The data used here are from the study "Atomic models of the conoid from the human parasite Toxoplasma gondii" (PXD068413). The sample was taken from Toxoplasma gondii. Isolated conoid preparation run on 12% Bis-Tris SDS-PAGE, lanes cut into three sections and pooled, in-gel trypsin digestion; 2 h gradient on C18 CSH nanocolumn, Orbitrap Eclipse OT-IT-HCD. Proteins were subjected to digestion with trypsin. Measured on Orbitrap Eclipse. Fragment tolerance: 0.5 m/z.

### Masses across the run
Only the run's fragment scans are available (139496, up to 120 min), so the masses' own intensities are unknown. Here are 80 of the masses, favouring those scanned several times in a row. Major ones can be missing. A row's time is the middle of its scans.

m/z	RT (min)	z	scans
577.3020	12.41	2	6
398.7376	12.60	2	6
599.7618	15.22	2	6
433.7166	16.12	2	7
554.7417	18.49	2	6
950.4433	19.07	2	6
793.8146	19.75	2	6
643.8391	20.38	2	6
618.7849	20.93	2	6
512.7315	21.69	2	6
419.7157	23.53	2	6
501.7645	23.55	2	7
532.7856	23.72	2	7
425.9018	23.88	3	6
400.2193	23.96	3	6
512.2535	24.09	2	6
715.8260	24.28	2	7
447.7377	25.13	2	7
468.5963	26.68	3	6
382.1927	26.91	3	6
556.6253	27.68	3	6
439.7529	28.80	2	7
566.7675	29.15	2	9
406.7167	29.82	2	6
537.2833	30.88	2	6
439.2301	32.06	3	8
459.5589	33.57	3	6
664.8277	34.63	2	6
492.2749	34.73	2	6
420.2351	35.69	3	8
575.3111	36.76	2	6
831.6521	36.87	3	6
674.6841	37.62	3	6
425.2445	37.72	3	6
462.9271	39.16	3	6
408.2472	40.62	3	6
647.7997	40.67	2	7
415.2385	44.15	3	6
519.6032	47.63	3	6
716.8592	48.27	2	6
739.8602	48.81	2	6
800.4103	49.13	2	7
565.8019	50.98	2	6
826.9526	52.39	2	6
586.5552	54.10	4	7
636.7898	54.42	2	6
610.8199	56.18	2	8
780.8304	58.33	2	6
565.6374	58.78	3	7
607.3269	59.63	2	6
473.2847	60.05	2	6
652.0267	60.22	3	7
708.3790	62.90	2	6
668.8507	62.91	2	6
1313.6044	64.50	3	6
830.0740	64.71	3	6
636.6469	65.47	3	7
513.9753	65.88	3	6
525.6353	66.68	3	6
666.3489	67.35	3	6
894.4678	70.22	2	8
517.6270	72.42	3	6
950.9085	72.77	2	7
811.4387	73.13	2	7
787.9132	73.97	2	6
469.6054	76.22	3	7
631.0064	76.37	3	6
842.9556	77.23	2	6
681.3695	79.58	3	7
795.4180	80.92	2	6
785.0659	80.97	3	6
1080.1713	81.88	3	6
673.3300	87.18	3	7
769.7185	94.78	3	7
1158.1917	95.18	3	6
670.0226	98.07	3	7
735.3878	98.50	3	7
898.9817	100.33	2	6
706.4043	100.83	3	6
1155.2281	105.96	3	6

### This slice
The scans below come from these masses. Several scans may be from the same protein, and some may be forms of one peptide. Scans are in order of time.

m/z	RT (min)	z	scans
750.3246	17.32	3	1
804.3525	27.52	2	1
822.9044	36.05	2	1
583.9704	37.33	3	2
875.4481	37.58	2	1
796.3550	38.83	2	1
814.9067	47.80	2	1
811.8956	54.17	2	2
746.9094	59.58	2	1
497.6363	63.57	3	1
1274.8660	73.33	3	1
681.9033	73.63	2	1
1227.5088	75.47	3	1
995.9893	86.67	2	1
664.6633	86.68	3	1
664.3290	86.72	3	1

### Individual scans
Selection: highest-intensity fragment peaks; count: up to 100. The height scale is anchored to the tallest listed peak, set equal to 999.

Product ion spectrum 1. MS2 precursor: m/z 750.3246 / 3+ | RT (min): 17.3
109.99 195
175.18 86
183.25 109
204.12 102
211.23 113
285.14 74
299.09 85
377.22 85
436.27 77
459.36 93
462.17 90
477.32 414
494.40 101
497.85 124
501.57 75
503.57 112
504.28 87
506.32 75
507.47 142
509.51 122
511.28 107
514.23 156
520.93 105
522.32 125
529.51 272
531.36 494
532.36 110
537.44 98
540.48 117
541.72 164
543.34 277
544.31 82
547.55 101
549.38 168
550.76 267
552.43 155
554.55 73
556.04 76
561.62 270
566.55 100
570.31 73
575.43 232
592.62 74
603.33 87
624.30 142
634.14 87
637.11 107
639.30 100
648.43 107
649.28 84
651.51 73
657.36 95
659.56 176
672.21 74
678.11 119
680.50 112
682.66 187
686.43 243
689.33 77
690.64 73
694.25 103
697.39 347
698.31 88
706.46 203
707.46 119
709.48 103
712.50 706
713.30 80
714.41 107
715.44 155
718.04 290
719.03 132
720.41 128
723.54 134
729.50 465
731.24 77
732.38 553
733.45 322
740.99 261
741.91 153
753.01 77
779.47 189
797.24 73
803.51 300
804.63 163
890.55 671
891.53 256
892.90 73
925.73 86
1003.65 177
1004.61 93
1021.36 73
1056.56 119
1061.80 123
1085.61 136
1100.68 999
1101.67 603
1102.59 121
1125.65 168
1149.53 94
What it could be:
* HM[Oxidation]DNKEM[Oxidation]C[Carbamidomethyl]APLSGSQPVC[Carbamidomethyl]R - 99%
Protein: Uncharacterized protein (TGME49_243930, S8F712)
Ions assigned: {"175.18": "y1", "531.36": "y4", "659.56": "y5", "803.51": "y7", "890.55": "y8", "1003.65": "y9", "1100.68": "y10", "925.73": "y16^2", "1056.56": "y18^2", "285.14": "b2", "514.23": "b4", "1149.53": "b9", "575.43": "b9^2", "680.50": "b11^2", "532.36": "y4 13C", "891.53": "y8 13C", "1004.61": "y9 13C", "1101.67": "y10 13C"}

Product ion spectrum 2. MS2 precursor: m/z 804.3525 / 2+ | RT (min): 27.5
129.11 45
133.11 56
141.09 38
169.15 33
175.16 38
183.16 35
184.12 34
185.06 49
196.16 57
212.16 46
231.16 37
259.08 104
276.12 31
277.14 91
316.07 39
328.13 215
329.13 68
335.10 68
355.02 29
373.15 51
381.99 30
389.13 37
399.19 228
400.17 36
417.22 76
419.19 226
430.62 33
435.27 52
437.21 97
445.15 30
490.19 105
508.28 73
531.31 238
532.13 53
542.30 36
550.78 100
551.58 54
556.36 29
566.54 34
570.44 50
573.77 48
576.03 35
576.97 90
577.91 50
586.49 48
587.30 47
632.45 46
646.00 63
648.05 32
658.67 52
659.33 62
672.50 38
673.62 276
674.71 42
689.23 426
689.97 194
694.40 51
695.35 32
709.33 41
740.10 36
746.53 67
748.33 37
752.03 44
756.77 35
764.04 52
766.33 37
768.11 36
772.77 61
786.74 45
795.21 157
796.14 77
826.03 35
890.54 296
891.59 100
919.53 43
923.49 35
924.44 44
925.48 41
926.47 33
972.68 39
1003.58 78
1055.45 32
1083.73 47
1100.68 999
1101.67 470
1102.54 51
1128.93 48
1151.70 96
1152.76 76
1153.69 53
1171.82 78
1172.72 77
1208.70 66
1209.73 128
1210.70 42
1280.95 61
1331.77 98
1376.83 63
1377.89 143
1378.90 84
Relative to scan 1, the neutral mass is about 641.26 Da lighter. The peaks in common include scan 1's y1, y4, y5, y8, y9 and y10. Moved by the same mass: scan 1's b9 to 508.28 (b4 here).
What it could be:
* EM[Oxidation]C[Carbamidomethyl]APLSGSQPVC[Carbamidomethyl]R - 99%
Protein: Uncharacterized protein (TGME49_243930, S8F712)
Ions assigned: {"175.16": "y1", "531.31": "y4", "659.33": "y5", "746.53": "y6", "890.54": "y8", "1003.58": "y9", "1100.68": "y10", "550.78": "y10^2", "1331.77": "y12", "277.14": "b2", "437.21": "b3", "508.28": "b4", "259.08": "b2-H2O", "419.19": "b3-H2O", "490.19": "b4-H2O", "795.21": "precursor-H2O^2", "532.13": "y4 13C", "891.59": "y8 13C", "1101.67": "y10 13C"}

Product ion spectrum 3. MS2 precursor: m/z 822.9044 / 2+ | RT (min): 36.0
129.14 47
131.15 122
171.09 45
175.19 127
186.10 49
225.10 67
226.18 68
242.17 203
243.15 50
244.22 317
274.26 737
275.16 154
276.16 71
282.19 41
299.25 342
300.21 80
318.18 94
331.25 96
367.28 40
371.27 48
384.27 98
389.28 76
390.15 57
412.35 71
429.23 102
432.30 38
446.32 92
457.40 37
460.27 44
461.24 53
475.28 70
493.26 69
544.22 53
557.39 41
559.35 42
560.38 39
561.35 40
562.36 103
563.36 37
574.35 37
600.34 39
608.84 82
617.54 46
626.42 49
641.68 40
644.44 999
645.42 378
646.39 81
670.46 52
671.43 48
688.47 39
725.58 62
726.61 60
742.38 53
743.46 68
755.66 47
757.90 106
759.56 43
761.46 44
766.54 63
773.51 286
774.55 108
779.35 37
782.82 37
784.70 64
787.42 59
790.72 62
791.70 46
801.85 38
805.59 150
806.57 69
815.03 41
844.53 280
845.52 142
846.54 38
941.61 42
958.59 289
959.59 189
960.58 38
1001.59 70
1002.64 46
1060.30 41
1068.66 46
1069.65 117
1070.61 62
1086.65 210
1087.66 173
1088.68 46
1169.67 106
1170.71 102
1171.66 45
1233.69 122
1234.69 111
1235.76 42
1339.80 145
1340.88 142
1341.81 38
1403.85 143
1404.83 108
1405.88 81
What it could be:
* IQGLM[Oxidation]QNAEPSADVR - 99%
Protein: Uncharacterized protein (TGME49_243930, S8F712)
Ions assigned: {"175.19": "y1", "274.26": "y2", "389.28": "y3", "460.27": "y4", "644.44": "y6", "773.51": "y7", "844.53": "y8", "958.59": "y9", "1086.65": "y10", "1233.69": "y11", "1403.85": "y13", "766.54": "y14^2", "242.17": "b2", "299.25": "b3", "412.35": "b4", "559.35": "b5", "1001.59": "b9", "371.27": "y3-H2O", "626.42": "y6-H2O", "941.61": "y9-NH3", "1068.66": "y10-H2O", "1069.65": "y10-NH3", "282.19": "b3-NH3", "670.46": "b6-NH3", "384.27": "a4", "645.42": "y6 13C", "774.55": "y7 13C", "845.52": "y8 13C", "959.59": "y9 13C", "1002.64": "b9 13C", "1087.66": "y10 13C", "1234.69": "y11 13C", "1404.83": "y13 13C"}

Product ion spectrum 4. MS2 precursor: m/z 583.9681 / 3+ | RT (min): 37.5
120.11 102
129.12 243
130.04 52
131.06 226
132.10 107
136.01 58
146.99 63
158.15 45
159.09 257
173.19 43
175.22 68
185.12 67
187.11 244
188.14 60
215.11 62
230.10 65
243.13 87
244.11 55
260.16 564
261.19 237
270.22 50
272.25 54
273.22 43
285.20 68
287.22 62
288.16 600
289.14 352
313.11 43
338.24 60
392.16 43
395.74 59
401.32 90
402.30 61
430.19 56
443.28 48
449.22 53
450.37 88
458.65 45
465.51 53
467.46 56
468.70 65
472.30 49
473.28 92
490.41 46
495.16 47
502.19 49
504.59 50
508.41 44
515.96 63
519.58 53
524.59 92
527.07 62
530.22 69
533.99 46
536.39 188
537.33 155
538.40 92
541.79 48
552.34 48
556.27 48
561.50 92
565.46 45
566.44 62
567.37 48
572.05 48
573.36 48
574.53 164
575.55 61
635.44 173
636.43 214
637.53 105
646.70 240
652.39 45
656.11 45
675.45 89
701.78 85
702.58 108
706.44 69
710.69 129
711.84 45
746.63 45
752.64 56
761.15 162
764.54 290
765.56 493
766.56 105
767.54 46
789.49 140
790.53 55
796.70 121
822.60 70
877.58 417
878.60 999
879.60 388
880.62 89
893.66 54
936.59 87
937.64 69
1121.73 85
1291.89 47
What it could be:
* SAATQGLNAFNSDAVRK - 99%
Protein: Uncharacterized protein (TGME49_243930, S8F712)
Ions assigned: {"146.99": "y1", "473.28": "y4", "675.45": "y6", "789.49": "y7", "936.59": "y8", "1121.73": "y10", "561.50": "y10^2", "646.70": "y12^2", "710.69": "y13^2", "761.15": "y14^2", "796.70": "y15^2", "159.09": "b2", "230.10": "b3", "129.12": "y1-H2O", "285.20": "y2-H2O", "131.06": "a2", "120.11": "imm F", "790.53": "y7 13C"}

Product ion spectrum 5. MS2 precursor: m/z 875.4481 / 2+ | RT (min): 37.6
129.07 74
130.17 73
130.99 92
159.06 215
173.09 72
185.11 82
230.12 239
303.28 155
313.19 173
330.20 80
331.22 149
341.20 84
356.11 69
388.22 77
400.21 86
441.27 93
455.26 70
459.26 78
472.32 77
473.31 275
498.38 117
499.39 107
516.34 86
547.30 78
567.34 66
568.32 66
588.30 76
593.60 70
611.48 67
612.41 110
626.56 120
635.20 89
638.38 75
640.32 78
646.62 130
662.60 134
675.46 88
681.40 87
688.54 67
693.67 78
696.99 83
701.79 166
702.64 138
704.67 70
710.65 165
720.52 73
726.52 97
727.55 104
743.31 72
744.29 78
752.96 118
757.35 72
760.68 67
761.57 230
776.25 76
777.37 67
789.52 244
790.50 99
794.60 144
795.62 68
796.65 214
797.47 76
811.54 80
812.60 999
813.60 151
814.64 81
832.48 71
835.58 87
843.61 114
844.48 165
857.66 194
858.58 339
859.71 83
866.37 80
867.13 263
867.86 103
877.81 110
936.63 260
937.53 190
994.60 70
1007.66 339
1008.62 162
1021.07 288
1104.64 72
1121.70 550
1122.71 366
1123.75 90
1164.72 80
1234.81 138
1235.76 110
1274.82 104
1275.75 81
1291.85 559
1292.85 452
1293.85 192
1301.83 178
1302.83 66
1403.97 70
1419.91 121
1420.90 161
Same neutral mass as scan 4, at another charge and at about the same time. The peaks in common include that scan's b3, y4, y6, y7, y8, y10, y12^2 and y13^2.
What it could be:
* SAATQGLNAFNSDAVRK - 99%
Protein: Uncharacterized protein (TGME49_243930, S8F712)
Ions assigned: {"303.28": "y2", "473.31": "y4", "588.30": "y5", "675.46": "y6", "789.52": "y7", "936.63": "y8", "1007.66": "y9", "1121.70": "y10", "1234.81": "y11", "1291.85": "y12", "646.62": "y12^2", "1419.91": "y13", "710.65": "y13^2", "159.06": "b2", "230.12": "b3", "331.22": "b4", "459.26": "b5", "516.34": "b6", "743.31": "b8", "129.07": "y1-H2O", "1104.64": "y10-NH3", "1274.82": "y12-NH3", "313.19": "b4-H2O", "441.27": "b5-H2O", "498.38": "b6-H2O", "611.48": "b7-H2O", "612.41": "b7-NH3", "726.52": "b8-NH3", "130.99": "a2", "796.65": "y15^2 or b9-H2O", "866.37": "precursor-H2O^2", "790.50": "y7 13C", "937.53": "y8 13C", "1008.62": "y9 13C", "1122.71": "y10 13C", "1235.76": "y11 13C", "1275.75": "y12-NH3 13C", "1292.85": "y12 13C"}

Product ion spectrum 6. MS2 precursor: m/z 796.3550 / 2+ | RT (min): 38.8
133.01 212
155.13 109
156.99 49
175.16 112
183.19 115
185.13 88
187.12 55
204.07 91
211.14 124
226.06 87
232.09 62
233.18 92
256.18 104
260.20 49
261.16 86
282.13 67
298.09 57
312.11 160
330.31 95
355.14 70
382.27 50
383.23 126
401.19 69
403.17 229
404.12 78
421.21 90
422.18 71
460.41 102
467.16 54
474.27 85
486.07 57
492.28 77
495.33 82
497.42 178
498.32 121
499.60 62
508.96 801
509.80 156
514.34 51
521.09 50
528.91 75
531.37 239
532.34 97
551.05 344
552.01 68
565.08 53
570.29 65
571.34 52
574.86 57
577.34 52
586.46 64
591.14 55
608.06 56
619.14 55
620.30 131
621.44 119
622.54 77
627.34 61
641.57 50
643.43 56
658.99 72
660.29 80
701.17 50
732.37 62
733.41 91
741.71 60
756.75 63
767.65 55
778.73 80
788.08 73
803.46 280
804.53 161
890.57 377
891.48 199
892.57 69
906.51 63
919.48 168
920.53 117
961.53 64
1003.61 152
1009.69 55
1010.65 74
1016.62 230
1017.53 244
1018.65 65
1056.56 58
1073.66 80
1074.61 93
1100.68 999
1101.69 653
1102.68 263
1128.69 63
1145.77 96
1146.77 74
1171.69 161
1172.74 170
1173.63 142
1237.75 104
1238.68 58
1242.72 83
Against scan 2, the neutral mass is about 15.99 Da lighter. Recurring here: that scan's y1, y4, y8, y9, y10 and y10^2. Shifted by that mass: that scan's b2 to 261.16, b3 to 421.21, b4 to 492.28.
What it could be:
* EMC[Carbamidomethyl]APLSGSQPVC[Carbamidomethyl]R - 99%
Protein: Uncharacterized protein (TGME49_243930, S8F712)
Ions assigned: {"175.16": "y1", "531.37": "y4", "803.46": "y7", "890.57": "y8", "1003.61": "y9", "1100.68": "y10", "551.05": "y10^2", "1171.69": "y11", "586.46": "y11^2", "261.16": "b2", "421.21": "b3", "492.28": "b4", "514.34": "y4-NH3", "403.17": "b3-H2O", "474.27": "b4-H2O", "233.18": "a2", "404.12": "b3-H2O 13C", "532.34": "y4 13C", "804.53": "y7 13C", "891.48": "y8 13C", "1101.69": "y10 13C"}

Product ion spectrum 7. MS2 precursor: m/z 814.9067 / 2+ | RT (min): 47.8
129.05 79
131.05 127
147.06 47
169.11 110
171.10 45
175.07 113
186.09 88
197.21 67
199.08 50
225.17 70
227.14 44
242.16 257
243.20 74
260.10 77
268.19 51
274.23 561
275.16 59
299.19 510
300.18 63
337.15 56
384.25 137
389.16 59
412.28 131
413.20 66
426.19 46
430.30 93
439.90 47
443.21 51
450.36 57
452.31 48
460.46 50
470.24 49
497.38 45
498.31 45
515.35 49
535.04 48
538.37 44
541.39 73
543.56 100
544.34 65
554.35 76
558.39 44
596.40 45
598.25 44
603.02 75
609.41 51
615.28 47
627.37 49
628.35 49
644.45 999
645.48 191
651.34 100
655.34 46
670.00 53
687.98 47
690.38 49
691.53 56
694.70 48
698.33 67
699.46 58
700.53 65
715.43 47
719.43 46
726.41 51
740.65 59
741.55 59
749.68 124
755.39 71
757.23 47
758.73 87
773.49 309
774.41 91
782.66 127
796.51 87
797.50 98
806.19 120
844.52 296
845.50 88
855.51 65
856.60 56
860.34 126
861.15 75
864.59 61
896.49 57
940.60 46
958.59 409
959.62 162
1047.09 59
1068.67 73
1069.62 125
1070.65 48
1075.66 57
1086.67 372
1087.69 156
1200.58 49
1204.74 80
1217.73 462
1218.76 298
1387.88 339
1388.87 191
Against scan 3, the neutral mass is about 16.00 Da lighter. Recurring here: that scan's y2, y3, y4, y6, y7, y8, y9 and y10. Shifted by that mass, divided by the ion's charge: scan 3's b5 to 543.56, y11 to 1217.73, y13 to 1387.88, y14^2 to 758.73.
What it could be:
* IQGLMQNAEPSADVR - 99%
Protein: Uncharacterized protein (TGME49_243930, S8F712)
Ions assigned: {"175.07": "y1", "274.23": "y2", "389.16": "y3", "460.46": "y4", "644.45": "y6", "773.49": "y7", "844.52": "y8", "958.59": "y9", "1086.67": "y10", "1217.73": "y11", "1387.88": "y13", "758.73": "y14^2", "242.16": "b2", "299.19": "b3", "412.28": "b4", "543.56": "b5", "627.37": "y6-NH3", "755.39": "y7-H2O", "940.60": "y9-H2O", "1068.67": "y10-H2O", "1069.62": "y10-NH3", "1200.58": "y11-NH3", "749.68": "y14-H2O^2", "225.17": "b2-NH3", "384.25": "a4", "515.35": "a5", "806.19": "precursor-H2O^2", "645.48": "y6 13C", "774.41": "y7 13C", "845.50": "y8 13C", "959.62": "y9 13C", "1070.65": "y10-NH3 13C", "1087.69": "y10 13C", "1218.76": "y11 13C", "1388.87": "y13 13C"}

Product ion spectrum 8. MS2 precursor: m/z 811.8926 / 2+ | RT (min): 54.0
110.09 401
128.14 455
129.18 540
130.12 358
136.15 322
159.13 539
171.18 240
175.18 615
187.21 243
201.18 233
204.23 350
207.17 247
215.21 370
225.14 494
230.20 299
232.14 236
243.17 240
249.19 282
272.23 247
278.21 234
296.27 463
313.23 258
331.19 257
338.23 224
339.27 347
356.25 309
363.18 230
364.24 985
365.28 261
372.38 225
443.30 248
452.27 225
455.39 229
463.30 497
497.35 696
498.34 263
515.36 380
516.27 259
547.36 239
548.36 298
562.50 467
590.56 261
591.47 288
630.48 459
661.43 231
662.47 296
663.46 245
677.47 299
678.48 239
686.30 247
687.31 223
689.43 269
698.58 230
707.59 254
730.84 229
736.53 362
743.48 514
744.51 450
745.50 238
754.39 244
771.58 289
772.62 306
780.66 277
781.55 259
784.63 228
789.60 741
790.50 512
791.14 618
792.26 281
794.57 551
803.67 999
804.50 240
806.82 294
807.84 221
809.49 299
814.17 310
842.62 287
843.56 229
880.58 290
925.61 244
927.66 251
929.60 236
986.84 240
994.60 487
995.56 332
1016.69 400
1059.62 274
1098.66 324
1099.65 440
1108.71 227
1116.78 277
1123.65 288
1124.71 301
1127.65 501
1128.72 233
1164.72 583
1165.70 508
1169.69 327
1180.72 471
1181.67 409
Against scan 5, the neutral mass is about 127.11 Da lighter. Recurring here: scan 5's b2, b3, b4 and b8. Moved by the same mass: scan 5's y7 to 662.47 (y6 here), y8 to 809.49 (y7 here), y9 to 880.58 (y8 here), y10 to 994.60 (y9 here), y12 to 1164.72 (y11 here).
What it could be:
* SAATQGLNAFN[Deamidated]SDAVR - 85%
Protein: Uncharacterized protein (TGME49_243930, S8F712)
Ions assigned: {"175.18": "y1", "547.36": "y5", "662.47": "y6", "809.49": "y7", "880.58": "y8", "994.60": "y9", "1164.72": "y11", "159.13": "b2", "230.20": "b3", "331.19": "b4", "743.48": "b8", "443.30": "y4-NH3", "313.23": "b4-H2O", "1059.62": "b11-NH3", "995.56": "y9 13C", "1165.70": "y11 13C"}

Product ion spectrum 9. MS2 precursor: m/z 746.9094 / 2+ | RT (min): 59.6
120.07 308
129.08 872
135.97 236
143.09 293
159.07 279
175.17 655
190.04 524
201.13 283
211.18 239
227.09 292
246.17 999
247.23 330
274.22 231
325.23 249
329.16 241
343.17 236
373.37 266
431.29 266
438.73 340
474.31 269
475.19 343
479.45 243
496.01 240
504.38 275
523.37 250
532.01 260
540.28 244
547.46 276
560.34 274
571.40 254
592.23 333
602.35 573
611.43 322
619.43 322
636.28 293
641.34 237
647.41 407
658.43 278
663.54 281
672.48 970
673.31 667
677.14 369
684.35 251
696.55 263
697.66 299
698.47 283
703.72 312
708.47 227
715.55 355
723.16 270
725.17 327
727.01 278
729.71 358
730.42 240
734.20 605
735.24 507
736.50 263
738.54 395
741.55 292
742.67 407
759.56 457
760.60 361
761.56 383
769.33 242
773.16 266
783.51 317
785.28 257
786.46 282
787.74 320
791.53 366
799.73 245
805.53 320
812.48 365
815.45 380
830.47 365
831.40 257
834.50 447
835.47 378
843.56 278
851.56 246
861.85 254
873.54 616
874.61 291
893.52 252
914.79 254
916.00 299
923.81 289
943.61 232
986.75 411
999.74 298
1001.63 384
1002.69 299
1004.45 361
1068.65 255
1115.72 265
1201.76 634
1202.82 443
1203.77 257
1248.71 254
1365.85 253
What it could be:
* KYSGALSALGALDAR - 99%
Protein: Uncharacterized protein (TGME49_243930, S8F712)
Ions assigned: {"175.17": "y1", "246.17": "y2", "474.31": "y4", "602.35": "y6", "715.55": "y7", "786.46": "y8", "873.54": "y9", "986.75": "y10", "1201.76": "y13", "274.22": "b2-H2O", "1001.63": "b11-H2O", "1115.72": "b12-NH3", "874.61": "y9 13C", "1002.69": "b11-H2O 13C", "1202.82": "y13 13C"}

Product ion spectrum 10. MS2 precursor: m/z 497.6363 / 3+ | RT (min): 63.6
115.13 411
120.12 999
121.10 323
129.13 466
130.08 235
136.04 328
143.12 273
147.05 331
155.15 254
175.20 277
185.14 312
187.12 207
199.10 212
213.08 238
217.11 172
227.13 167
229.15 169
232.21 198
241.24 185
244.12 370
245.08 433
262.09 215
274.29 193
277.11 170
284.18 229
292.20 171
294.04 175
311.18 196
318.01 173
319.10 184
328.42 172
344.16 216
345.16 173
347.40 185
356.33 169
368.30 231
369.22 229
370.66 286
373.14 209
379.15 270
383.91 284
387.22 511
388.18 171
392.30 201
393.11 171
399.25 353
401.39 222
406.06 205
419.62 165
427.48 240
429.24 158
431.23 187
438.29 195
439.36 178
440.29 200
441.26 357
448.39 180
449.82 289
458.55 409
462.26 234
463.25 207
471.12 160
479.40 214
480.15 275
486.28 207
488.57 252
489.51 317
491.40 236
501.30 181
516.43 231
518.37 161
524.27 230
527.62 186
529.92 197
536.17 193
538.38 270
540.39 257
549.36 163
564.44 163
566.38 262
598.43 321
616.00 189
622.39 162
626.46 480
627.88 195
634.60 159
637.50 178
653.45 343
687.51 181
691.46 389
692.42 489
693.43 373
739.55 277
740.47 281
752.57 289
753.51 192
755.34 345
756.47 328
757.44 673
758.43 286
What it could be:
* KGIIDVLVSQYKK - 95%
Protein: Uncharacterized protein (TGME49_243930, S8F712)
Ions assigned: {"147.05": "y1", "438.29": "y3", "566.38": "y4", "653.45": "y5", "752.57": "y6", "540.39": "y9^2", "626.46": "b6", "739.55": "b7", "129.13": "y1-H2O", "136.04": "imm Y"}

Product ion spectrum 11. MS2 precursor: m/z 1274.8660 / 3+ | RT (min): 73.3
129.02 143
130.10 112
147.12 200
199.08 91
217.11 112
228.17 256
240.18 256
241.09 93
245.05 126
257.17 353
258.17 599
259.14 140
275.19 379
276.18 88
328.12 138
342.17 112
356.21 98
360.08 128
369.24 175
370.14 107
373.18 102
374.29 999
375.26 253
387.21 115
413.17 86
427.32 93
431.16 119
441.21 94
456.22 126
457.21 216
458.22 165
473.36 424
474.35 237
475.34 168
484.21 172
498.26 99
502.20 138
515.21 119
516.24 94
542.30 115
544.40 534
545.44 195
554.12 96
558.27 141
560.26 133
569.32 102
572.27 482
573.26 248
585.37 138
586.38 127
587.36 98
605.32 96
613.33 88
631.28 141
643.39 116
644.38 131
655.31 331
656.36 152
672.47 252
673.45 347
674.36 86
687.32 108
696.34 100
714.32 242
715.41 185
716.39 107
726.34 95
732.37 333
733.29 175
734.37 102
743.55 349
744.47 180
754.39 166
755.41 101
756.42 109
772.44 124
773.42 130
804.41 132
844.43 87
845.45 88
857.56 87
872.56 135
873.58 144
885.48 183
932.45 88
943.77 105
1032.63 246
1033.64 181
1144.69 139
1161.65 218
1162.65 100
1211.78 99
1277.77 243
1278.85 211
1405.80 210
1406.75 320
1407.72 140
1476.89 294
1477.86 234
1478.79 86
What it could be:
* AADDEETPDDEDTVLSEQEQEAEDEC[Carbamidomethyl]EAQAVVQK - 99%
Protein: Uncharacterized protein (TGME49_243930, S8F712)
Ions assigned: {"147.12": "y1", "275.19": "y2", "374.29": "y3", "473.36": "y4", "544.40": "y5", "672.47": "y6", "743.55": "y7", "872.56": "y8", "1032.63": "y9", "1161.65": "y10", "1405.80": "y12", "258.17": "b3", "373.18": "b4", "502.20": "b5", "631.28": "b6", "732.37": "b7", "257.17": "y2-H2O", "240.18": "b3-H2O", "484.21": "b5-H2O", "714.32": "b7-H2O", "375.26": "y3 13C", "545.44": "y5 13C", "733.29": "b7 13C", "744.47": "y7 13C", "1033.64": "y9 13C", "1162.65": "y10 13C"}

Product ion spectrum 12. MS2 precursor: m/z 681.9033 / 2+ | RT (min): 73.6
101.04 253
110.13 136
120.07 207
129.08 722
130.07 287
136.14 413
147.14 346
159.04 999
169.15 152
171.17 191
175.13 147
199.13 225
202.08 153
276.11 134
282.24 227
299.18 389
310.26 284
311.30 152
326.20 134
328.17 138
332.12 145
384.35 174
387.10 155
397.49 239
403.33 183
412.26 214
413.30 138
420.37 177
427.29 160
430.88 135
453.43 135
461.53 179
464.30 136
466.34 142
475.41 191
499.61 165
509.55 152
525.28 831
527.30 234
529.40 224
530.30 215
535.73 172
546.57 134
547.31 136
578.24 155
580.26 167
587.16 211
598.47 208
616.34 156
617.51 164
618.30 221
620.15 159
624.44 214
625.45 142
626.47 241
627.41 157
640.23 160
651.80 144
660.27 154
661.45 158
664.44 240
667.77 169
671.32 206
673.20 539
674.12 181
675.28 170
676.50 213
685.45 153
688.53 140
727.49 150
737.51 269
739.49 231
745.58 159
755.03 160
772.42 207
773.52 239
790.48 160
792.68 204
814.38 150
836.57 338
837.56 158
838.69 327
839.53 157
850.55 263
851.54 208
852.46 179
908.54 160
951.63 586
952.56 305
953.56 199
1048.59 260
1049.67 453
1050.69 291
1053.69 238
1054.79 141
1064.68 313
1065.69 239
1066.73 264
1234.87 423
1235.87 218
Against scan 10, the neutral mass is about 128.10 Da lighter. Recurring here: that scan's b6, b7 and y1. Moved by the same mass: scan 10's y3 to 310.26 (y2 here), y5 to 525.28 (y4 here), y6 to 624.44 (y5 here).
What it could be:
* KGIIDVLVSQYK - 99%
Protein: Uncharacterized protein (TGME49_243930, S8F712)
Ions assigned: {"147.14": "y1", "310.26": "y2", "525.28": "y4", "624.44": "y5", "737.51": "y6", "836.57": "y7", "951.63": "y8", "1064.68": "y9", "1234.87": "y11", "299.18": "b3", "412.26": "b4", "527.30": "b5", "626.47": "b6", "739.49": "b7", "838.69": "b8", "1053.69": "b10", "169.15": "b2-NH3", "282.24": "b3-NH3", "384.35": "a4", "673.20": "precursor-H2O^2", "136.14": "imm Y", "837.56": "y7 13C", "839.53": "b8 13C", "952.56": "y8 13C", "1054.79": "b10 13C", "1065.69": "y9 13C", "1235.87": "y11 13C"}

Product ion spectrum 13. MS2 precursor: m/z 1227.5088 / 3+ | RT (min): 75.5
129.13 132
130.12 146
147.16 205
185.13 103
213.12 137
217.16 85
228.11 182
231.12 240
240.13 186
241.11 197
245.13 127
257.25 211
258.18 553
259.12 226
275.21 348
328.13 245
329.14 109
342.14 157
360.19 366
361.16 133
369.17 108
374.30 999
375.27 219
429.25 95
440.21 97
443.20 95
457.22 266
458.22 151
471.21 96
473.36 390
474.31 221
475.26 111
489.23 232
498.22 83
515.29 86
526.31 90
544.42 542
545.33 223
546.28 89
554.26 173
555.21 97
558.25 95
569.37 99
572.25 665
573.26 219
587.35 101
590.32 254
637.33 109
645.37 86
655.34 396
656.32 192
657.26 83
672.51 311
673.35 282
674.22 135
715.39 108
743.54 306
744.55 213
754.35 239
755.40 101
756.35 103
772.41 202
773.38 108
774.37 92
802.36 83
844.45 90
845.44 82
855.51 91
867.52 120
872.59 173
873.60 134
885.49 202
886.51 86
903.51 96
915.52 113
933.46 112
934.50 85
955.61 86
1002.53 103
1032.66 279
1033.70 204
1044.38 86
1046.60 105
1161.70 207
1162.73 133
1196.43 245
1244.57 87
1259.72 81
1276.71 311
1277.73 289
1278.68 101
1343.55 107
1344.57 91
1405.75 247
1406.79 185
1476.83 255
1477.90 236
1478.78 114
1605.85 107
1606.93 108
Against scan 11, the neutral mass is about 142.07 Da lighter. Recurring here: scan 11's y4, y5, y6, y7, y8, y9, y10 and y12. Shifted by that mass: scan 11's b4 to 231.12 (b2 here), b5 to 360.19 (b3 here), b6 to 489.23 (b4 here), b7 to 590.32 (b5 here).
What it could be:
* DDEETPDDEDTVLSEQEQEAEDEC[Carbamidomethyl]EAQAVVQK - 99%
Protein: Uncharacterized protein (TGME49_243930, S8F712)
Ions assigned: {"147.16": "y1", "275.21": "y2", "374.30": "y3", "473.36": "y4", "544.42": "y5", "672.51": "y6", "743.54": "y7", "872.59": "y8", "1032.66": "y9", "1161.70": "y10", "1276.71": "y11", "1405.75": "y12", "1476.83": "y13", "1605.85": "y14", "867.52": "y15^2", "231.12": "b2", "360.19": "b3", "489.23": "b4", "590.32": "b5", "802.36": "b7", "130.12": "y1-NH3", "257.25": "y2-H2O", "855.51": "y8-NH3", "213.12": "b2-H2O", "342.14": "b3-H2O", "471.21": "b4-H2O", "572.25": "b5-H2O", "1343.55": "b12-H2O", "375.27": "y3 13C", "545.33": "y5 13C", "573.26": "b5-H2O 13C", "1033.70": "y9 13C", "1162.73": "y10 13C", "1277.73": "y11 13C", "1344.57": "b12-H2O 13C", "1406.79": "y12 13C", "1477.90": "y13 13C", "1606.93": "y14 13C"}

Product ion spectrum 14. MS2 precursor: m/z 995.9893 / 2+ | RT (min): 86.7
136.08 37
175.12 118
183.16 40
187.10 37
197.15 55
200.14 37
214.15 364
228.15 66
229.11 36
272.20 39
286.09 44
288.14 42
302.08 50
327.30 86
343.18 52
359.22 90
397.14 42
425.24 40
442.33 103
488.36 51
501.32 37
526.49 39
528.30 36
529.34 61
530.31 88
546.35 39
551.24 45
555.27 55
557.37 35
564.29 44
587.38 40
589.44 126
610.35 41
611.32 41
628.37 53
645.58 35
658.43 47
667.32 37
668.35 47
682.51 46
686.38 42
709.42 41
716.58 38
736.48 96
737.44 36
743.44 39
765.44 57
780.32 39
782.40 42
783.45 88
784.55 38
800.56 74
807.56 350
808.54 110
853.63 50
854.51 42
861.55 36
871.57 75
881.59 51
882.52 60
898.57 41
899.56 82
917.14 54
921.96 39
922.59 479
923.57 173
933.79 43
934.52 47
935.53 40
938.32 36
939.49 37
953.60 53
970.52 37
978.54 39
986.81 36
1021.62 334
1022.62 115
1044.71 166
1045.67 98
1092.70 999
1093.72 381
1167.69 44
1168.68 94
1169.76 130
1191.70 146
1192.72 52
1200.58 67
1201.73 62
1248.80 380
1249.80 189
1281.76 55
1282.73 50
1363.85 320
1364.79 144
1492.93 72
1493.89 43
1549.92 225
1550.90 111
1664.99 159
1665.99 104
What it could be:
* VNLDGEDGVAVDAFTEAIR - 99%
Protein: Uncharacterized protein (TGME49_243930, S8F712)
Ions assigned: {"175.12": "y1", "359.22": "y3", "488.36": "y4", "589.44": "y5", "736.48": "y6", "807.56": "y7", "922.59": "y8", "1021.62": "y9", "1092.70": "y10", "1191.70": "y11", "1248.80": "y12", "1363.85": "y13", "682.51": "y13^2", "1492.93": "y14", "1549.92": "y15", "1664.99": "y16", "214.15": "b2", "327.30": "b3", "442.33": "b4", "628.37": "b6", "743.44": "b7", "800.56": "b8", "899.56": "b9", "970.52": "b10", "197.15": "b2-NH3", "425.24": "b4-NH3", "610.35": "b6-H2O", "611.32": "b6-NH3", "782.40": "b8-H2O", "783.45": "b8-NH3", "881.59": "b9-H2O", "882.52": "b9-NH3", "953.60": "b10-NH3", "1167.69": "b12-NH3", "871.57": "a9", "737.44": "y6 13C", "784.55": "b8-NH3 13C", "808.54": "y7 13C", "923.57": "y8 13C", "1022.62": "y9 13C", "1093.72": "y10 13C", "1192.72": "y11 13C", "1249.80": "y12 13C", "1364.79": "y13 13C", "1493.89": "y14 13C", "1550.90": "y15 13C", "1665.99": "y16 13C"}

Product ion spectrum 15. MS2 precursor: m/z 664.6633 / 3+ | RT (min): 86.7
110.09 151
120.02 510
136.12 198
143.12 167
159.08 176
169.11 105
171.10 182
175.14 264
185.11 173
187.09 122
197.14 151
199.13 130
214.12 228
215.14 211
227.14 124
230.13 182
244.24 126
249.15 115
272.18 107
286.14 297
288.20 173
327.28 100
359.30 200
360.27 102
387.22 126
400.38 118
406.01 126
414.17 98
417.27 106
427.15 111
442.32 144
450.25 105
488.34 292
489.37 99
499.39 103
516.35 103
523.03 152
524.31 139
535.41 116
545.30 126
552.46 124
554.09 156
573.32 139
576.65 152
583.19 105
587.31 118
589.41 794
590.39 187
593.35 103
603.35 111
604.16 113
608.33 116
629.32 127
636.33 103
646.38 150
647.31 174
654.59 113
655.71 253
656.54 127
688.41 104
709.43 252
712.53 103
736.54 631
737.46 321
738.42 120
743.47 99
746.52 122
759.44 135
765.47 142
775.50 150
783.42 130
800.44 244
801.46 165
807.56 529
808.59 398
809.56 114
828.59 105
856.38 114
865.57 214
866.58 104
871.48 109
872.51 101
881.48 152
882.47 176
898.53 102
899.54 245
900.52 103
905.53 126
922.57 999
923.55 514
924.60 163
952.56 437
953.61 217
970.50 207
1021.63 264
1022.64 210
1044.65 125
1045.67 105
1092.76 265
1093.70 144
What it could be:
* VNLDGEDGVAVDAFTEAIR picked at isotope +1 - 99%
Protein: Uncharacterized protein (TGME49_243930, S8F712)
Ions assigned: {"175.14": "y1", "288.20": "y2", "359.30": "y3", "488.34": "y4", "589.41": "y5", "736.54": "y6", "807.56": "y7", "922.57": "y8", "1021.63": "y9", "1092.76": "y10", "775.50": "y15^2", "214.12": "b2", "327.28": "b3", "442.32": "b4", "499.39": "b5", "800.44": "b8", "899.54": "b9", "970.50": "b10", "535.41": "b11^2", "905.53": "y8-NH3", "197.14": "b2-NH3", "783.42": "b8-NH3", "952.56": "b10-H2O", "743.47": "b7 or b15-H2O^2", "120.02": "imm F", "489.37": "y4 13C", "590.39": "y5 13C", "737.46": "y6 13C", "900.52": "b9 13C", "923.55": "y8 13C", "953.61": "b10-H2O 13C", "1022.64": "y9 13C", "1093.70": "y10 13C"}

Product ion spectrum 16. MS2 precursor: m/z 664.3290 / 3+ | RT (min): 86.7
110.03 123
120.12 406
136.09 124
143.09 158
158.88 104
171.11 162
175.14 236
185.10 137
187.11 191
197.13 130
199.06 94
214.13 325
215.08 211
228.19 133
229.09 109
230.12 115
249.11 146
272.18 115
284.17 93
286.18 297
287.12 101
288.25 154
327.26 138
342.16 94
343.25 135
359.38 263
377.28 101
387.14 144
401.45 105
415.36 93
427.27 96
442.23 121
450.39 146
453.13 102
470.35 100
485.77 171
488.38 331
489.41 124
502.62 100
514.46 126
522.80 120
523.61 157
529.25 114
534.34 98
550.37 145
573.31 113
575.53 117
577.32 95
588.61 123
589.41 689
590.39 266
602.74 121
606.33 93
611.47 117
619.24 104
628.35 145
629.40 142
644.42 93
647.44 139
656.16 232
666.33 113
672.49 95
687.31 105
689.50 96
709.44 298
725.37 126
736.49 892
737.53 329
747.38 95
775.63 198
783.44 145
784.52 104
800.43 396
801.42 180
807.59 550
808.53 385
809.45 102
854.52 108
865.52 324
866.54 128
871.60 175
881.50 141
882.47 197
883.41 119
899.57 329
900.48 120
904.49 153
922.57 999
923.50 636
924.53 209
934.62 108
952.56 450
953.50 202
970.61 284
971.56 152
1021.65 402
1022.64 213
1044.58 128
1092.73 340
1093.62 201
Same neutral mass as scan 14, in a different charge state and at about the same time. The peaks in common include that scan's y3, y4, y5, y6, y7, y8, y9 and y10.
What it could be:
* VNLDGEDGVAVDAFTEAIR - 99%
Protein: Uncharacterized protein (TGME49_243930, S8F712)
Ions assigned: {"175.14": "y1", "288.25": "y2", "359.38": "y3", "488.38": "y4", "589.41": "y5", "736.49": "y6", "807.59": "y7", "922.57": "y8", "1021.65": "y9", "1092.73": "y10", "775.63": "y15^2", "214.13": "b2", "327.26": "b3", "442.23": "b4", "800.43": "b8", "899.57": "b9", "450.39": "b9^2", "970.61": "b10", "485.77": "b10^2", "470.35": "y4-H2O", "725.37": "b7-H2O", "783.44": "b8-NH3", "952.56": "b10-H2O", "628.35": "b6 or b13^2", "120.12": "imm F", "489.41": "y4 13C", "590.39": "y5 13C", "737.53": "y6 13C", "801.42": "b8 13C", "900.48": "b9 13C", "923.50": "y8 13C", "953.50": "b10-H2O 13C", "971.56": "b10 13C", "1022.64": "y9 13C", "1093.62": "y10 13C"}

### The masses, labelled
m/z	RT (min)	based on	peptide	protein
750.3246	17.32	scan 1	HM[Oxidation]DNKEM[Oxidation]C[Carbamidomethyl]APLSGSQPVC[Carbamidomethyl]R	Uncharacterized protein (S8F712)
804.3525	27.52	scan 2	EM[Oxidation]C[Carbamidomethyl]APLSGSQPVC[Carbamidomethyl]R	Uncharacterized protein (S8F712)
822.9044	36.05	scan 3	IQGLM[Oxidation]QNAEPSADVR	Uncharacterized protein (S8F712)
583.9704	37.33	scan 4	SAATQGLNAFNSDAVRK	Uncharacterized protein (S8F712)
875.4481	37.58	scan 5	SAATQGLNAFNSDAVRK	Uncharacterized protein (S8F712)
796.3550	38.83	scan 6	EMC[Carbamidomethyl]APLSGSQPVC[Carbamidomethyl]R	Uncharacterized protein (S8F712)
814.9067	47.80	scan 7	IQGLMQNAEPSADVR	Uncharacterized protein (S8F712)
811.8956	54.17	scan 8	SAATQGLNAFN[Deamidated]SDAVR	Uncharacterized protein (S8F712)
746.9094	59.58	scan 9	KYSGALSALGALDAR	Uncharacterized protein (S8F712)
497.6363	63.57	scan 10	KGIIDVLVSQYKK	Uncharacterized protein (S8F712)
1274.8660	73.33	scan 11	AADDEETPDDEDTVLSEQEQEAEDEC[Carbamidomethyl]EAQAVVQK	Uncharacterized protein (S8F712)
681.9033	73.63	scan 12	KGIIDVLVSQYK	Uncharacterized protein (S8F712)
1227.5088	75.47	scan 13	DDEETPDDEDTVLSEQEQEAEDEC[Carbamidomethyl]EAQAVVQK	Uncharacterized protein (S8F712)
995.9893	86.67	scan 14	VNLDGEDGVAVDAFTEAIR	Uncharacterized protein (S8F712)
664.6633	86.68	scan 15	VNLDGEDGVAVDAFTEAIR picked at isotope +1	Uncharacterized protein (S8F712)
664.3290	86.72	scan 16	VNLDGEDGVAVDAFTEAIR	Uncharacterized protein (S8F712)

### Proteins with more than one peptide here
- Scans 1, 2, 3, 4, 5, 6, 7, 8, 9, 10, 11, 12, 13, 14, 15 and 16: 11 peptides of Uncharacterized protein (TGME49_243930, S8F712). These scans cover residues 54-87, 117-135, 206-218, 245-261, 300-318, 353-367 and 644-658 of its 943 residues.